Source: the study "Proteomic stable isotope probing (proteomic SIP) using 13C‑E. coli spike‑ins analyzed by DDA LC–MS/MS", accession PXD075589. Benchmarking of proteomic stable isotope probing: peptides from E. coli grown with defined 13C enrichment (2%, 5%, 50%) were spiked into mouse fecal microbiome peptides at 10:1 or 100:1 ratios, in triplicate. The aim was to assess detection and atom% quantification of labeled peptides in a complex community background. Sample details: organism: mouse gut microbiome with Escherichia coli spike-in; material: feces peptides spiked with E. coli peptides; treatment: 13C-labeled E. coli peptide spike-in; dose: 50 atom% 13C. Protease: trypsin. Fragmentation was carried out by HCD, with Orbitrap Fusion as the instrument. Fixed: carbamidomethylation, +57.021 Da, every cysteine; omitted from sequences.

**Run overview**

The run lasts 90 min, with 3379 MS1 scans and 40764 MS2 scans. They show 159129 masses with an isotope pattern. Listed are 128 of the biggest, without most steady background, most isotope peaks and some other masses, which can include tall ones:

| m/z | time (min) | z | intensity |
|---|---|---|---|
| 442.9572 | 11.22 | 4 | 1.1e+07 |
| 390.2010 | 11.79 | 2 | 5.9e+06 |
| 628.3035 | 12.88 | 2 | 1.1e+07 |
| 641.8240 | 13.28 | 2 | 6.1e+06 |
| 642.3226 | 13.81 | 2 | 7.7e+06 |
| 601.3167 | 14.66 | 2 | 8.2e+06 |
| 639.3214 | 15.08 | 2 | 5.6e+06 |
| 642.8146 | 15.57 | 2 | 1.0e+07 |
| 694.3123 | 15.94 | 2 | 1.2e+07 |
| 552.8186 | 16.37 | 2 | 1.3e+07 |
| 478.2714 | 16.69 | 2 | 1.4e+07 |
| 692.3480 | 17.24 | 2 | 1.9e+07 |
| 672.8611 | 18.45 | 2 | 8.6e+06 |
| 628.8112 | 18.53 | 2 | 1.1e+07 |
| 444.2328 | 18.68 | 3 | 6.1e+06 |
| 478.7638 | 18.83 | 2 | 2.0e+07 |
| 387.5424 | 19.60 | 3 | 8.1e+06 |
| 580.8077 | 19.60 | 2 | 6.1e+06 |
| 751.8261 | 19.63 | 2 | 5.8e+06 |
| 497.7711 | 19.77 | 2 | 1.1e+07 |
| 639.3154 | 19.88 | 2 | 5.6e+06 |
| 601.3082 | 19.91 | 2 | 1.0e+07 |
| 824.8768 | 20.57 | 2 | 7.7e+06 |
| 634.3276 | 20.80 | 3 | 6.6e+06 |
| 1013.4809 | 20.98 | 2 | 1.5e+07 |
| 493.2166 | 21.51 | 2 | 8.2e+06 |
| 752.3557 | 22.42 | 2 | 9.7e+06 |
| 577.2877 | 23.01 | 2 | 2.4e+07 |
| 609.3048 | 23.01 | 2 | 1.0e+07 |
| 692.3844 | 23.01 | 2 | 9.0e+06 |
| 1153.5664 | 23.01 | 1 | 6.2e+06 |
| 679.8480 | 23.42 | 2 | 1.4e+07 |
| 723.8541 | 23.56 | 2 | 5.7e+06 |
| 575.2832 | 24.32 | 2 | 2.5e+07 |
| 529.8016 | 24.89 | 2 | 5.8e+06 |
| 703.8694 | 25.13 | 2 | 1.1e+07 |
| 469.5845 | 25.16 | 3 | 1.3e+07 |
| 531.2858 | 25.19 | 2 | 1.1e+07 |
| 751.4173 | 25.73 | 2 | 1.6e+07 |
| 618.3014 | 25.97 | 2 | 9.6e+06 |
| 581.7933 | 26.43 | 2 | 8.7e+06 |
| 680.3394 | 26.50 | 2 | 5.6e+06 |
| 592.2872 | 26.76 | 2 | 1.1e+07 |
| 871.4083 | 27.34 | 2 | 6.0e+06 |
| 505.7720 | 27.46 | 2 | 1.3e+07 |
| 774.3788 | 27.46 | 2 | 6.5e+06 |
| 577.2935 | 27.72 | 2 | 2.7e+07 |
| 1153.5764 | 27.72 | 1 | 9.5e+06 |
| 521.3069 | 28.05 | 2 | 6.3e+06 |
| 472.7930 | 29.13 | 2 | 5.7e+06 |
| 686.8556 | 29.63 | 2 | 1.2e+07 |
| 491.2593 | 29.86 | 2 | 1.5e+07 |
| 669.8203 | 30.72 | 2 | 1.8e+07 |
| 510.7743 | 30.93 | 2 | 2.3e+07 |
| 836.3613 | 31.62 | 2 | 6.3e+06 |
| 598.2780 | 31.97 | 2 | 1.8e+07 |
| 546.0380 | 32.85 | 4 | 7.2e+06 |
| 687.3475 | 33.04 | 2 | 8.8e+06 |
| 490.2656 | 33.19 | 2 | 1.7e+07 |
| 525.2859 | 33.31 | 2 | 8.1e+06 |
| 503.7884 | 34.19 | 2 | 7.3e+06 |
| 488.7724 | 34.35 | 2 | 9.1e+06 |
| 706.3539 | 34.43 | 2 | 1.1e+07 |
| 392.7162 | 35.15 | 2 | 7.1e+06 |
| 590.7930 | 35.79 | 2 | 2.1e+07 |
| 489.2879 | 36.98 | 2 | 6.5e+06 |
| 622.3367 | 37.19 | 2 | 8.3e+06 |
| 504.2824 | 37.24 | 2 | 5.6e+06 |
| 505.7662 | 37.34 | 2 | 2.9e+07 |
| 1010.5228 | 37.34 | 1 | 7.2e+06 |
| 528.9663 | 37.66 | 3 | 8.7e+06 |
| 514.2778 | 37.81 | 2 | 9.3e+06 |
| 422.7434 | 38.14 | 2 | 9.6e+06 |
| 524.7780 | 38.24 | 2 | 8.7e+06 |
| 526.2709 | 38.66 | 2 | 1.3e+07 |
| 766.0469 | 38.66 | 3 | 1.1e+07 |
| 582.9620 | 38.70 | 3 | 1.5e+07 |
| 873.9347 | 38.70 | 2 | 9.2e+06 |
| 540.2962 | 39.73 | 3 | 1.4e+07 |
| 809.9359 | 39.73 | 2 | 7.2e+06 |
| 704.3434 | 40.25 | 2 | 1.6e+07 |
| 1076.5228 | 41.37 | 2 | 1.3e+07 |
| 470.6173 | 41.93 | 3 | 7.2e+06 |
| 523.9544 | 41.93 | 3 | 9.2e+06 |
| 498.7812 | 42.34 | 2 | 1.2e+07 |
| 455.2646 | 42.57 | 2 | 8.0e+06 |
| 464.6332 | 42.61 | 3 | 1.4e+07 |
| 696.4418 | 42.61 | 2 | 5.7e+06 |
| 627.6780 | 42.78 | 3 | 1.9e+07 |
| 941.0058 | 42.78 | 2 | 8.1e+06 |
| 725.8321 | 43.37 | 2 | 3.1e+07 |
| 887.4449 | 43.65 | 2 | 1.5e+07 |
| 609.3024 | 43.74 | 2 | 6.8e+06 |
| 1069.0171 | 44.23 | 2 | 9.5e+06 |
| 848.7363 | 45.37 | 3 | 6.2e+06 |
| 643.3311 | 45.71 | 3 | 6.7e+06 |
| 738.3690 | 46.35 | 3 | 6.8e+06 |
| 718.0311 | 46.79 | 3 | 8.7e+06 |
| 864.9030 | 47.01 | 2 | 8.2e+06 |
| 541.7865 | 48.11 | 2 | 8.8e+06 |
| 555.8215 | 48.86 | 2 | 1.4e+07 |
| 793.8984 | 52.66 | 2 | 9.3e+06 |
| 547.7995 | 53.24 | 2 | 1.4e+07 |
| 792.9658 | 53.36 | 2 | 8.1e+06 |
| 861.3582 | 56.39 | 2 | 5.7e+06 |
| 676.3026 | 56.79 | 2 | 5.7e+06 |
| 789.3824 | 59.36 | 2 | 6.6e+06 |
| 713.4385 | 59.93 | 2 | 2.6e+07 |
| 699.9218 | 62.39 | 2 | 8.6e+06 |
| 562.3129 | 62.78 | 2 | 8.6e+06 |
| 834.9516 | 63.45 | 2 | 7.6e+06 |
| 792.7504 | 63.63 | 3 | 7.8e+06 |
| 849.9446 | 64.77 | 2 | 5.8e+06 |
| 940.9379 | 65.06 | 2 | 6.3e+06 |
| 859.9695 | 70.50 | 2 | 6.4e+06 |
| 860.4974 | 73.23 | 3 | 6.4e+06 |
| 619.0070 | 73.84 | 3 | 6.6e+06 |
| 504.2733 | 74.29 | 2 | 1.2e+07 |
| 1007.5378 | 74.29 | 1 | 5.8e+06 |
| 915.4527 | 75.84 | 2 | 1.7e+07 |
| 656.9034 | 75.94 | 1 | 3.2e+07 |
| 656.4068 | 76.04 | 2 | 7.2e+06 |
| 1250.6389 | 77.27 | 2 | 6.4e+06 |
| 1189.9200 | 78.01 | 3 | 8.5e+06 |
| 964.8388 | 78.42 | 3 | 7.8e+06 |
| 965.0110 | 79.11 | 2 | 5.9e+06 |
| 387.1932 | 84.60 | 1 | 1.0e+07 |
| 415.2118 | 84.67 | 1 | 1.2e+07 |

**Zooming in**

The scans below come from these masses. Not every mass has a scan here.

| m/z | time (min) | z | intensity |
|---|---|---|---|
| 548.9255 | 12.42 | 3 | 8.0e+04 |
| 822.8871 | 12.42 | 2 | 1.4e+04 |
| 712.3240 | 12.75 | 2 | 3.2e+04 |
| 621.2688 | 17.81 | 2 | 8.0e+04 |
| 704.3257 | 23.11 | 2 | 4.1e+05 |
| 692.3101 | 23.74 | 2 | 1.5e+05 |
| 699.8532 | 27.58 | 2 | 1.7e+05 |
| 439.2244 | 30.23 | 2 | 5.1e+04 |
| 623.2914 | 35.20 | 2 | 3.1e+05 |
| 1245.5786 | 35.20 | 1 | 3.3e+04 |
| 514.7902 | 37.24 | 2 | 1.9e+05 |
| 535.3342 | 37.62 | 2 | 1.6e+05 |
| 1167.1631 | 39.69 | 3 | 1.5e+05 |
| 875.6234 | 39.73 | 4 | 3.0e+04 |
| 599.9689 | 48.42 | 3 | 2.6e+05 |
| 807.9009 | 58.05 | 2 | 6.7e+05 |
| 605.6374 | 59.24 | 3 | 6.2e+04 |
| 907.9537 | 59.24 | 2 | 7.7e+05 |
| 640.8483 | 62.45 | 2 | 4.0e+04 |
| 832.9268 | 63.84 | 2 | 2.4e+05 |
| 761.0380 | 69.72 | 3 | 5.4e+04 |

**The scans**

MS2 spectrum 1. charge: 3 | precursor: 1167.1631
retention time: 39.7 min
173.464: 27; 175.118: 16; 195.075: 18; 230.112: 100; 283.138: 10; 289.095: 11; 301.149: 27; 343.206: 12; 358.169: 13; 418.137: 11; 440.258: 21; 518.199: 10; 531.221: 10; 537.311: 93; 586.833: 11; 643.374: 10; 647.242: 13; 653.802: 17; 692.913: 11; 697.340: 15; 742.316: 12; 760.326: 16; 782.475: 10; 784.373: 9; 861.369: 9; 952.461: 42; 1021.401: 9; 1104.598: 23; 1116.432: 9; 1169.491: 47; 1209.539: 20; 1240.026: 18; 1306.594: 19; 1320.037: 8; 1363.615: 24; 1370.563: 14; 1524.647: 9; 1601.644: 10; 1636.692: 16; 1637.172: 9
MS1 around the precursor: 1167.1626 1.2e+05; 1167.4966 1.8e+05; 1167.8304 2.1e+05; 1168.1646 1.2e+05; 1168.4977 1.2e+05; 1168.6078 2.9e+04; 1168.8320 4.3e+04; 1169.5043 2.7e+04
ID: TQAGCEITCPDNSHYELCGPPCPASCPPPAR - 0.99
Ion assignments: y1 +R 175.118, y3 +PA 343.206, y4 +P 440.258, y5 +P 537.311, y6 +C 697.340, y7 +S 784.373, y9 +PA 952.461, y11 +PC 1209.539, y12 +P 1306.594, y12²⁺ 653.802, y13 +G 1363.615, y22²⁺ 1240.026, y23²⁺ +C 1320.037, y24²⁺ +T 1370.563, b2 +TQ 230.112, b3 +A 301.149, b4 +G 358.169, b5 +C 518.199, b6 +E 647.242, b7 +I 760.326, b8 +T 861.369, b9 +C 1021.401, b3-H2O 283.138, b7-H2O 742.316, int AGC 289.095, int AGCE 418.137

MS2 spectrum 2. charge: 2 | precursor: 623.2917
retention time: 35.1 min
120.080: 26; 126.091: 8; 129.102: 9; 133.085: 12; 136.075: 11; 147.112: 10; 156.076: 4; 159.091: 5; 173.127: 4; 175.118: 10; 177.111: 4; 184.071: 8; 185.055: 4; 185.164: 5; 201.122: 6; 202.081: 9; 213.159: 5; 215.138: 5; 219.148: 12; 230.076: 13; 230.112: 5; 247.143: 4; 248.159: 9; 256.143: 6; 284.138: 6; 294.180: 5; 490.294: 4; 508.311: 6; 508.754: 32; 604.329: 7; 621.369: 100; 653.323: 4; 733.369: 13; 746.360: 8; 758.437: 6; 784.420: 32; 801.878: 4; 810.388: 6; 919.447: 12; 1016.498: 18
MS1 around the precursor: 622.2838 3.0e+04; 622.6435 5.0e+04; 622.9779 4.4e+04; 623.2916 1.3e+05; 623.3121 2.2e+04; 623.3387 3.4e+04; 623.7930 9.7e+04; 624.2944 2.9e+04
ID: NDPWENIETK - 0.99
Ion assignments: y1 +K 147.112, y2 +T 248.159, y5 +NIE 604.329, y6 +E 733.369, y7 +W 919.447, y8 +P 1016.498, y8²⁺ 508.754, b2 +ND 230.076, y1-H2O 129.102, a2 202.081, Imm-W 159.091

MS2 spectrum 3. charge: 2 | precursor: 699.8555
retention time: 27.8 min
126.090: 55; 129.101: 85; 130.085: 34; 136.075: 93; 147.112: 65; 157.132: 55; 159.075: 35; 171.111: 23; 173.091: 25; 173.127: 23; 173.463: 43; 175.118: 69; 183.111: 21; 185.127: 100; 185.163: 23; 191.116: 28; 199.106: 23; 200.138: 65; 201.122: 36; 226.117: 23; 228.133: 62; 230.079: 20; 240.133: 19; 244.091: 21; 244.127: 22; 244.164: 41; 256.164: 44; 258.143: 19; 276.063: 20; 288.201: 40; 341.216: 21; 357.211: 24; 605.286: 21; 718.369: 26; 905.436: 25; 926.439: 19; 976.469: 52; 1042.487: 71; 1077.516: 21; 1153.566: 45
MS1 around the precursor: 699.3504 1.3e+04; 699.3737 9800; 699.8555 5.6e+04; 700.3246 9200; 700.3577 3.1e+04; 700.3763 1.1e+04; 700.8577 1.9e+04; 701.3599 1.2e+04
ID: IAATPTNWNDAPK - 0.90
Ion assignments: y1 +K 147.112, y2 +P 244.164, y9 1042.487, b2 +IA 185.127, b3 +A 256.164, b4 +T 357.211, y1-H2O 129.101, y1-NH3 130.085, a2 157.132, int AAT-H2O 226.117, int AAT 244.127

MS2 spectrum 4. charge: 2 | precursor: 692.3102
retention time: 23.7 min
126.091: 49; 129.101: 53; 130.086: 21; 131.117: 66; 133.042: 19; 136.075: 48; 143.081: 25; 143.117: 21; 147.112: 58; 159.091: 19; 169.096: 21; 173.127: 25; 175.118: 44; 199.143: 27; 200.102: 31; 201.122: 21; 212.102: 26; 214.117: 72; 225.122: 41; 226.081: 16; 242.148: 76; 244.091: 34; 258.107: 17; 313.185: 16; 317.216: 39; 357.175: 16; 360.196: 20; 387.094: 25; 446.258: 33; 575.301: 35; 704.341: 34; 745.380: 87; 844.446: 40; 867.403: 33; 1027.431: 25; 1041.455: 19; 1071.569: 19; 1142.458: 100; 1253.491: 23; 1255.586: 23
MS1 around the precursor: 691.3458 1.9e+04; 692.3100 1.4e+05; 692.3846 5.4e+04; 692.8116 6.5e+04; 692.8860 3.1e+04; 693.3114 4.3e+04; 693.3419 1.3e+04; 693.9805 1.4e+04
ID: IQDCYEEEGLK - 0.99
Ion assignments: y1 +K 147.112, y3 +GL 317.216, y4 +E 446.258, y5 +E 575.301, y6 +E 704.341, y7 +Y 867.403, y8 +C 1027.431, y9 +D 1142.458, b2 +IQ 242.148, b3 +D 357.175, y1-H2O 129.101, y1-NH3 130.086, y10-NH3 1253.491, b2-NH3 225.122, int QD 244.091, Imm-C(cam) 133.042, Imm-Y 136.075
Apparently also in the isolation window: AAAVNIVPNSTGAAK (2+), giving b2 143.081, b3 214.117, b4 313.185, y8 745.380, y9 844.446, y11 1071.569

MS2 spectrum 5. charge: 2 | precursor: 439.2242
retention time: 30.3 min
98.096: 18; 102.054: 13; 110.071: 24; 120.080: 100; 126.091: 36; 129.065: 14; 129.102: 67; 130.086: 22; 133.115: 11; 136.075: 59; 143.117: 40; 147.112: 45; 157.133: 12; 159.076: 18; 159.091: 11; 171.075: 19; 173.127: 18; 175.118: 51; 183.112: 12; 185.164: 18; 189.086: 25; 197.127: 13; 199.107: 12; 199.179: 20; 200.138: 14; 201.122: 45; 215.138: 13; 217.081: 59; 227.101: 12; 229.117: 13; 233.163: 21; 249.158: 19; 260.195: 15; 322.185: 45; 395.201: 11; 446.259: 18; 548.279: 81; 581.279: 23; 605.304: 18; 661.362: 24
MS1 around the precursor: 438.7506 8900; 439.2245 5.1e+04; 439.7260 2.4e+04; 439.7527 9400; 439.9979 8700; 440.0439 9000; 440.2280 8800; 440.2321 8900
ID: TDLPEFR - 0.95
Ion assignments: y1 +R 175.118, y2 +F 322.185, y4 +PE 548.279, y5 +L 661.362, b2 +TD 217.081, a2 189.086, Imm-E 102.054, Imm-F 120.080

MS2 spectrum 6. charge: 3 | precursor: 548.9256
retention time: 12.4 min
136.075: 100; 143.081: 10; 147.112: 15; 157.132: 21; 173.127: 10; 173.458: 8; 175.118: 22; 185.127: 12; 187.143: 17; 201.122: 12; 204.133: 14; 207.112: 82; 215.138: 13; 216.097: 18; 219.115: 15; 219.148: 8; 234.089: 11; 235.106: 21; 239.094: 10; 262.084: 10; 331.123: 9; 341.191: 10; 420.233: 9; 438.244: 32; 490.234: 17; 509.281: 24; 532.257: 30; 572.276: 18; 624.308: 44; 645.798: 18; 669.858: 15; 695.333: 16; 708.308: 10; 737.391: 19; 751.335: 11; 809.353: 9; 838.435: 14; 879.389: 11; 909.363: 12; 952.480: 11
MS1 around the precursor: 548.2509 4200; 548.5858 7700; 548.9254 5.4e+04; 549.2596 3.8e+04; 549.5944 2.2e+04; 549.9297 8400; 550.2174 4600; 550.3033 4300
ID: AYTNDQNTLDAPHGK - 0.99
Ion assignments: y1 +K 147.112, y2 +G 204.133, y3 +H 341.191, y4 +P 438.244, y5 +A 509.281, y6 +D 624.308, y7 +L 737.391, y8 +T 838.435, y9 +N 952.480, b2 +AY 235.106, y4-H2O 420.233, y10-NH3²⁺ 532.257, a2 207.112, int TL-CO 187.143, int TL 215.138, int TN 216.097, int TND 331.123, Imm-Y 136.075

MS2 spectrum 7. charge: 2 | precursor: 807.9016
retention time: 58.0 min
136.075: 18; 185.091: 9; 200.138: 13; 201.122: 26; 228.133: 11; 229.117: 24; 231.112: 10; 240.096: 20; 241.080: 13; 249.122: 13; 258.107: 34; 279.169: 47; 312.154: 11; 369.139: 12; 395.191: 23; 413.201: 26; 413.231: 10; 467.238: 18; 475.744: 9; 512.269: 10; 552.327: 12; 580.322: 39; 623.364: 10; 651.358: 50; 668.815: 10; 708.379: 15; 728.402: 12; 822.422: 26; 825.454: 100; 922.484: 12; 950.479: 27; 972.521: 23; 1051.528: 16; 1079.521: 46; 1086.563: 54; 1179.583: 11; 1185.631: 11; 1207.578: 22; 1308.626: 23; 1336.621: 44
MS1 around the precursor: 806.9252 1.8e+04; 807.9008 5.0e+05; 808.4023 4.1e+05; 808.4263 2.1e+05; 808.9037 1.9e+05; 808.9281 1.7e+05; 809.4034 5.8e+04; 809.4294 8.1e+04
ID: RFYLAGNQEQEFL - 0.99
Ion assignments: y2 +FL 279.169, b3 +RFY 467.238, b4 +L 580.322, b5 +A 651.358, b6 +G 708.379, b7 +N 822.422, b8 +Q 950.479, b8²⁺ 475.744, b9 +E 1079.521, b10 +Q 1207.578, b11 +E 1336.621, b11²⁺ 668.815, a4 552.327, a5 623.364, a8 922.484, a9 1051.528, a10 1179.583, a11 1308.626, int QE-H2O 240.096, int QE 258.107, Imm-Y 136.075

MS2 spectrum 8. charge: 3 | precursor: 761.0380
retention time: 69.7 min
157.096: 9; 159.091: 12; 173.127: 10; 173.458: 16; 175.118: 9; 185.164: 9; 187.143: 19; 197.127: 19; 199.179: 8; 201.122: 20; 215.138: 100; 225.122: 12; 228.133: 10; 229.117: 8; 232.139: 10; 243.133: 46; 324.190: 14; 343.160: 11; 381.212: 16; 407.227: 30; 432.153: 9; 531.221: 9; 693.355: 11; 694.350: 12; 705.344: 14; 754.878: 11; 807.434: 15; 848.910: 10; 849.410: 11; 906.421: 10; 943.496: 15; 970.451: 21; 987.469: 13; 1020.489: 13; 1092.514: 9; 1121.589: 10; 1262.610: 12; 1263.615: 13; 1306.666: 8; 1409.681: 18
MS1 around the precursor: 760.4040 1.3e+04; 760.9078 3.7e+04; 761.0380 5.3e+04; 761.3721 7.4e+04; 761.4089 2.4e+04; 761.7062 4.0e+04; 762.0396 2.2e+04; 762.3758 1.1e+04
ID: E[+14.0157]VVGADGMVFGLDHFGASAPYK - 0.40
Ion assignments: y3 +PYK 407.227, y7 693.355, y10 +DHF 1092.514, y12 +GL 1262.610, y13 +F 1409.681, y13²⁺ 705.344, y14²⁺ +V 754.878, y16²⁺ +GM 848.910, y17²⁺ +D 906.421, y19²⁺ +GA 970.451, b2 +E[+14.0157]V 243.133, b2-H2O 225.122, b3-H2O 324.190, b4-H2O 381.212, a2 215.138, int VG 157.096, int LD-CO 201.122, int VGA 228.133, int LD 229.117, int VGAD 343.160, y16²⁺ isotope 849.410, y12 isotope 1263.615

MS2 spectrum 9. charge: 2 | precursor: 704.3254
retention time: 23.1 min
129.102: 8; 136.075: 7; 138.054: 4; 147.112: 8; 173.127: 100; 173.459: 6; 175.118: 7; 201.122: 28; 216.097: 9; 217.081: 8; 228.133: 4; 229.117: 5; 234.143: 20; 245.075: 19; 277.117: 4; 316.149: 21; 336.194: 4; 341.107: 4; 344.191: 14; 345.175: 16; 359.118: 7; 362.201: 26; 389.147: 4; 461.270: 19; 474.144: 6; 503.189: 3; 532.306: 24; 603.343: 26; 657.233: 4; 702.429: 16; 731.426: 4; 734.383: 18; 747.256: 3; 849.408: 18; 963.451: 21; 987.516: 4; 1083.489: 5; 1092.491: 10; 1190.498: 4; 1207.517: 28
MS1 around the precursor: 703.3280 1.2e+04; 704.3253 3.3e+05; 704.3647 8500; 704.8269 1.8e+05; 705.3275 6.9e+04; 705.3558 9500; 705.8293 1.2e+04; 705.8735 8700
ID: SLDENDMAAVQSK - 0.99
Ion assignments: y1 +K 147.112, y2 +S 234.143, y3 +Q 362.201, y4 +V 461.270, y5 +A 532.306, y6 +A 603.343, y7 +M 734.383, y8 +D 849.408, y9 +N 963.451, y10 +E 1092.491, y11 +D 1207.517, b2 +SL 201.122, b3 +D 316.149, y1-H2O 129.102, y3-H2O 344.191, y3-NH3 345.175, y11-NH3 1190.498, b6-NH3 657.233, a2 173.127, int QS 216.097, int DE-CO 217.081, int VQ 228.133, int LD 229.117, int DE 245.075, int DEN-H2O 341.107, int DEN 359.118, int DMAA 389.147, int DEND 474.144

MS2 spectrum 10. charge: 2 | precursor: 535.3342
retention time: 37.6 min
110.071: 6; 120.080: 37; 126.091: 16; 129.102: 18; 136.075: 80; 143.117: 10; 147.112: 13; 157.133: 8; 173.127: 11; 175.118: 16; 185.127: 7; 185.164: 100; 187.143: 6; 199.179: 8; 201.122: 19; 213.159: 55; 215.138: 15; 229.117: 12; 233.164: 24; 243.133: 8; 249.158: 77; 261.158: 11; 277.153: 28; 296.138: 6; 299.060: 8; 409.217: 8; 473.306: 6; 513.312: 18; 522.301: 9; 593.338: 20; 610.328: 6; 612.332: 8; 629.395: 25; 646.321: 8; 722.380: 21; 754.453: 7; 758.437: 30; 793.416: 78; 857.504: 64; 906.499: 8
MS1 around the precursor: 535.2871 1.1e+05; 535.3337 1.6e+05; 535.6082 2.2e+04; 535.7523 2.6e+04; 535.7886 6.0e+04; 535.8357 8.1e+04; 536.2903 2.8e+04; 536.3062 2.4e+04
ID: VIVEGVNIVK - 0.90
Ion assignments: y1 +K 147.112, y4 +NIV 473.306, y6 +GV 629.395, y7 +E 758.437, y8 +V 857.504, b2 +VI 213.159, y1-H2O 129.102, a2 185.164

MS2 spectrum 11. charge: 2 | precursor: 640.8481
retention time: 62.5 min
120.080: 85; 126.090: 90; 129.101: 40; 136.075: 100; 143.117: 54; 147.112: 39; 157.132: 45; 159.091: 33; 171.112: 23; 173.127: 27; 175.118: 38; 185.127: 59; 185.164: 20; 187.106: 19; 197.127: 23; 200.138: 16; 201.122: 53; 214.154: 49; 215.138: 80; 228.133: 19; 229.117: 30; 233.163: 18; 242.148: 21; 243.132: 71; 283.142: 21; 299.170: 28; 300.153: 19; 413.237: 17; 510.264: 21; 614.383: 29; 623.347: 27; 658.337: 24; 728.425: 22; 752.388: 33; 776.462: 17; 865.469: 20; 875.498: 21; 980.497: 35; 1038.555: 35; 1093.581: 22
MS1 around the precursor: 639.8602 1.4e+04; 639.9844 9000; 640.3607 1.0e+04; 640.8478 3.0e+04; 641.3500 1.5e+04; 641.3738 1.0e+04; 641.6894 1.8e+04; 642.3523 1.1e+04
ID: LEYFNPLGSIK - 0.99
Ion assignments: y1 +K 147.112, y6 614.383, y7 +N 728.425, y8 +F 875.498, y9 +Y 1038.555, b2 +LE 243.132, y1-H2O 129.101, a2 215.138, Imm-F 120.080, Imm-Y 136.075
Apparently also in the isolation window: LALDIEIATYR (2+), giving y1 175.118, b2 185.127, b4 413.237, y4 510.264, y5 623.347, y6 752.388, y7 865.469, y8 980.497, y9 1093.581

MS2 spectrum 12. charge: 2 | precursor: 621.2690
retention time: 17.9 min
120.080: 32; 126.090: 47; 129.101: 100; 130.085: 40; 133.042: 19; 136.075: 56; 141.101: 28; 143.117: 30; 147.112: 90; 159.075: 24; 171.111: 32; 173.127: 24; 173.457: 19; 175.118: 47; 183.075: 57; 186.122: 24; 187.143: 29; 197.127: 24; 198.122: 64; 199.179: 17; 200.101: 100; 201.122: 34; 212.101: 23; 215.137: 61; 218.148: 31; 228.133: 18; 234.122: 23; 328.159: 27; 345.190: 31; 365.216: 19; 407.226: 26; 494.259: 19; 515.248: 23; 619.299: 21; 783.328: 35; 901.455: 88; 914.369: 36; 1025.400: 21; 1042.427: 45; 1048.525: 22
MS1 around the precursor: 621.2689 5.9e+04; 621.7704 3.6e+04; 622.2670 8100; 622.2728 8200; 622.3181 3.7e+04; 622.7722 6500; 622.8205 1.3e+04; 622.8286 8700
ID: AQQMCEEFAK - 0.99
Ion assignments: y1 +K 147.112, y2 +A 218.148, y3 +F 365.216, y4 +E 494.259, y6 +CE 783.328, y7 +M 914.369, y8 +Q 1042.427, b2 +AQ 200.101, b3 +Q 328.159, y1-H2O 129.101, y1-NH3 130.085, y2-NH3 201.122, y8-NH3 1025.400, b2-NH3 183.075, Imm-F 120.080, Imm-C(cam) 133.042

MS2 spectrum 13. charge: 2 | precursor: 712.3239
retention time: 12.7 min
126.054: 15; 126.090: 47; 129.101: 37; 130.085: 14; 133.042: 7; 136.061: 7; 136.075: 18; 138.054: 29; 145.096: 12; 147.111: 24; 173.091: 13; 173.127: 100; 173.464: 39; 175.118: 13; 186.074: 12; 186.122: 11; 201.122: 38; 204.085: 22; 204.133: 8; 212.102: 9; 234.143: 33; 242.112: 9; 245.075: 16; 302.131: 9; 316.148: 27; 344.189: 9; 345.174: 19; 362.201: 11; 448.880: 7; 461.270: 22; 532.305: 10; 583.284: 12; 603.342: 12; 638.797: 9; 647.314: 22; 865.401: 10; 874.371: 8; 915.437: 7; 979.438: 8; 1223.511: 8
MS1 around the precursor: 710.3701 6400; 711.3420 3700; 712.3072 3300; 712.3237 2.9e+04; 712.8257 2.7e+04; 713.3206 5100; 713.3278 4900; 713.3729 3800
Compared with scan 9, this peptide measures about 16.00 Da heavier. The peaks in common include that scan's b2, b3, y1, y2, y3, y4, y5 and y6. Moved by the same mass: scan 9's y8 to 865.401, y9 to 979.438, y11 to 1223.511.
ID: SLDENDM[+15.9949]AAVQSK - 0.99
Ion assignments: y1 +K 147.111, y2 +S 234.143, y3 +Q 362.201, y4 +V 461.270, y5 +A 532.305, y6 +A 603.342, y8 +DM[+15.9949] 865.401, y9 +N 979.438, y11 +DE 1223.511, b2 +SL 201.122, b3 +D 316.148, y1-H2O 129.101, y1-NH3 130.085, y3-H2O 344.189, y3-NH3 345.174, a2 173.127, int DE 245.075

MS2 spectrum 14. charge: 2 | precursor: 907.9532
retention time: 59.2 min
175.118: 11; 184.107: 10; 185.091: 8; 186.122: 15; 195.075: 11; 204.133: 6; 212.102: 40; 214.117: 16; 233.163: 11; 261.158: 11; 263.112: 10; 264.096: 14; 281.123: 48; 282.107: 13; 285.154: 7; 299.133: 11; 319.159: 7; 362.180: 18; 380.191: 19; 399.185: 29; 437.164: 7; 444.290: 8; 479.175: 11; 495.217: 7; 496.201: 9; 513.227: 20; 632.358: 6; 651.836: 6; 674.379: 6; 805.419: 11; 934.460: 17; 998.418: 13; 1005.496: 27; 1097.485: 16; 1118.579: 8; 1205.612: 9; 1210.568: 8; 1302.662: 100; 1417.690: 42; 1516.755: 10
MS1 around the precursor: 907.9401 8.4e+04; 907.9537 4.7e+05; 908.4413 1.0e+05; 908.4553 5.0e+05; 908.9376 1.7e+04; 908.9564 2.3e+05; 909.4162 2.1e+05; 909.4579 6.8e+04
ID: NPSVDPSLAEMTEVAVR - 0.99
Ion assignments: y1 +R 175.118, y4 +VAV 444.290, y6 +TE 674.379, y7 +M 805.419, y8 +E 934.460, y9 +A 1005.496, y10 +L 1118.579, y11 +S 1205.612, y12 +P 1302.662, y12²⁺ 651.836, y13 +D 1417.690, y14 +V 1516.755, b2 +NP 212.102, b3 +S 299.133, b5 +VD 513.227, b2-NH3 195.075, b3-H2O 281.123, b3-NH3 282.107, b4-H2O 380.191, b5-H2O 495.217, b5-NH3 496.201, a2 184.107, int PS 185.091, int PSVD 399.185

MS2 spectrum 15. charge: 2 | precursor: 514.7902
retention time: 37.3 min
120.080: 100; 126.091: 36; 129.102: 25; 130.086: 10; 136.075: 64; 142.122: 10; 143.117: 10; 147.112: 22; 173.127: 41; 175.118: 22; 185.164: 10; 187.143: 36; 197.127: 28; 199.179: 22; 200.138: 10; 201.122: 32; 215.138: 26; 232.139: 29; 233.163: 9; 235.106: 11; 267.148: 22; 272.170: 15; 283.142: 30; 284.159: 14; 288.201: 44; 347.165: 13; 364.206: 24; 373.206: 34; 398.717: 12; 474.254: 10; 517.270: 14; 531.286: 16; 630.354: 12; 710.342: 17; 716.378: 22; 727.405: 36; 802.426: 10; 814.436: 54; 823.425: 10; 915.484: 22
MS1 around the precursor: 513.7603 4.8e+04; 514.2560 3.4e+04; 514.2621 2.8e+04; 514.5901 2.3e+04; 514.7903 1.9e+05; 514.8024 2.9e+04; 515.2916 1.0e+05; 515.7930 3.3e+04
ID: ITSPLNDLR - 0.99
Ion assignments: y1 +R 175.118, y2 +L 288.201, y4 +ND 517.270, y5 +L 630.354, y6 +P 727.405, y6²⁺ 364.206, y7 +S 814.436, y8 +T 915.484, b2 +IT 215.138, y7-H2O²⁺ 398.717, b2-H2O 197.127, b3-H2O 284.159, a2 187.143

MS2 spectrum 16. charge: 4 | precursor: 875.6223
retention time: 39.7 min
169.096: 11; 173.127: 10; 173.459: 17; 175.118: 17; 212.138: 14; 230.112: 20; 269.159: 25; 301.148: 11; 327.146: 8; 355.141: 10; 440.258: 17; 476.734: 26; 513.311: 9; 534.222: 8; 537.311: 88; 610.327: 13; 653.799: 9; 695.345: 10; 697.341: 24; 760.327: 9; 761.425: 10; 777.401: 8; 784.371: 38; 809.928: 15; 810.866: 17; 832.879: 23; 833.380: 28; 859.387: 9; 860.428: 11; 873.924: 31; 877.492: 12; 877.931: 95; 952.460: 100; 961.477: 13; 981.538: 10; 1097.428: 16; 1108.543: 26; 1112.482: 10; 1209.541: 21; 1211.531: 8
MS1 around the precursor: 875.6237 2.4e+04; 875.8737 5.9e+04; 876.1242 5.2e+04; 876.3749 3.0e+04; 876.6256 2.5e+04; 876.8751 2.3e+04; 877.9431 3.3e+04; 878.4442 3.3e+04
Same neutral mass as scan 1, at another charge and at about the same time. The peaks in common include that scan's y1, y4, y5, y6, y7, y9, y11 and y12²⁺.
ID: TQAGCEITCPDNSHYELCGPPCPASCPPPAR - 0.90
Ion assignments: y1 +R 175.118, y4 +PPA 440.258, y5 +P 537.311, y5²⁺ 269.159, y6 +C 697.341, y7 +S 784.371, y9 +PA 952.460, y9²⁺ 476.734, y10 +C 1112.482, y11 +P 1209.541, y12²⁺ +P 653.799, b2 +TQ 230.112, b3 +A 301.148, b7 760.327, b19²⁺ 1097.428, int PA 169.096, int PPC 355.141

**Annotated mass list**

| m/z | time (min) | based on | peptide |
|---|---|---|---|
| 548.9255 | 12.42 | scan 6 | AYTNDQNTLDAPHGK |
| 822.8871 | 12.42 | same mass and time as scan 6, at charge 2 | AYTNDQNTLDAPHGK |
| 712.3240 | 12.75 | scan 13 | SLDENDM[+15.9949]AAVQSK |
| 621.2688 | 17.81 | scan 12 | AQQMCEEFAK |
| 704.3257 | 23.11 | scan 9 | SLDENDMAAVQSK |
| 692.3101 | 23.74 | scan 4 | IQDCYEEEGLK |
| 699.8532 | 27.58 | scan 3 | IAATPTNWNDAPK |
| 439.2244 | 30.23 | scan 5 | TDLPEFR |
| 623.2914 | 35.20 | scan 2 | NDPWENIETK |
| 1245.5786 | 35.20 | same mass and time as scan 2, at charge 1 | NDPWENIETK |
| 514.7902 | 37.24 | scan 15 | ITSPLNDLR |
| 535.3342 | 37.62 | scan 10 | VIVEGVNIVK |
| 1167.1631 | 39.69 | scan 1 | TQAGCEITCPDNSHYELCGPPCPASCPPPAR |
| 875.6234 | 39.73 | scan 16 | TQAGCEITCPDNSHYELCGPPCPASCPPPAR |
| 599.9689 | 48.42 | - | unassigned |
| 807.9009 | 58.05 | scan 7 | RFYLAGNQEQEFL |
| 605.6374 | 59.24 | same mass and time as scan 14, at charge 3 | NPSVDPSLAEMTEVAVR |
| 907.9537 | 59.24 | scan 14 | NPSVDPSLAEMTEVAVR |
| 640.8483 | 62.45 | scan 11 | LEYFNPLGSIK |
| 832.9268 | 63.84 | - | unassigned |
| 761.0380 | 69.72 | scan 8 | E[+14.0157]VVGADGMVFGLDHFGASAPYK (only a guess) |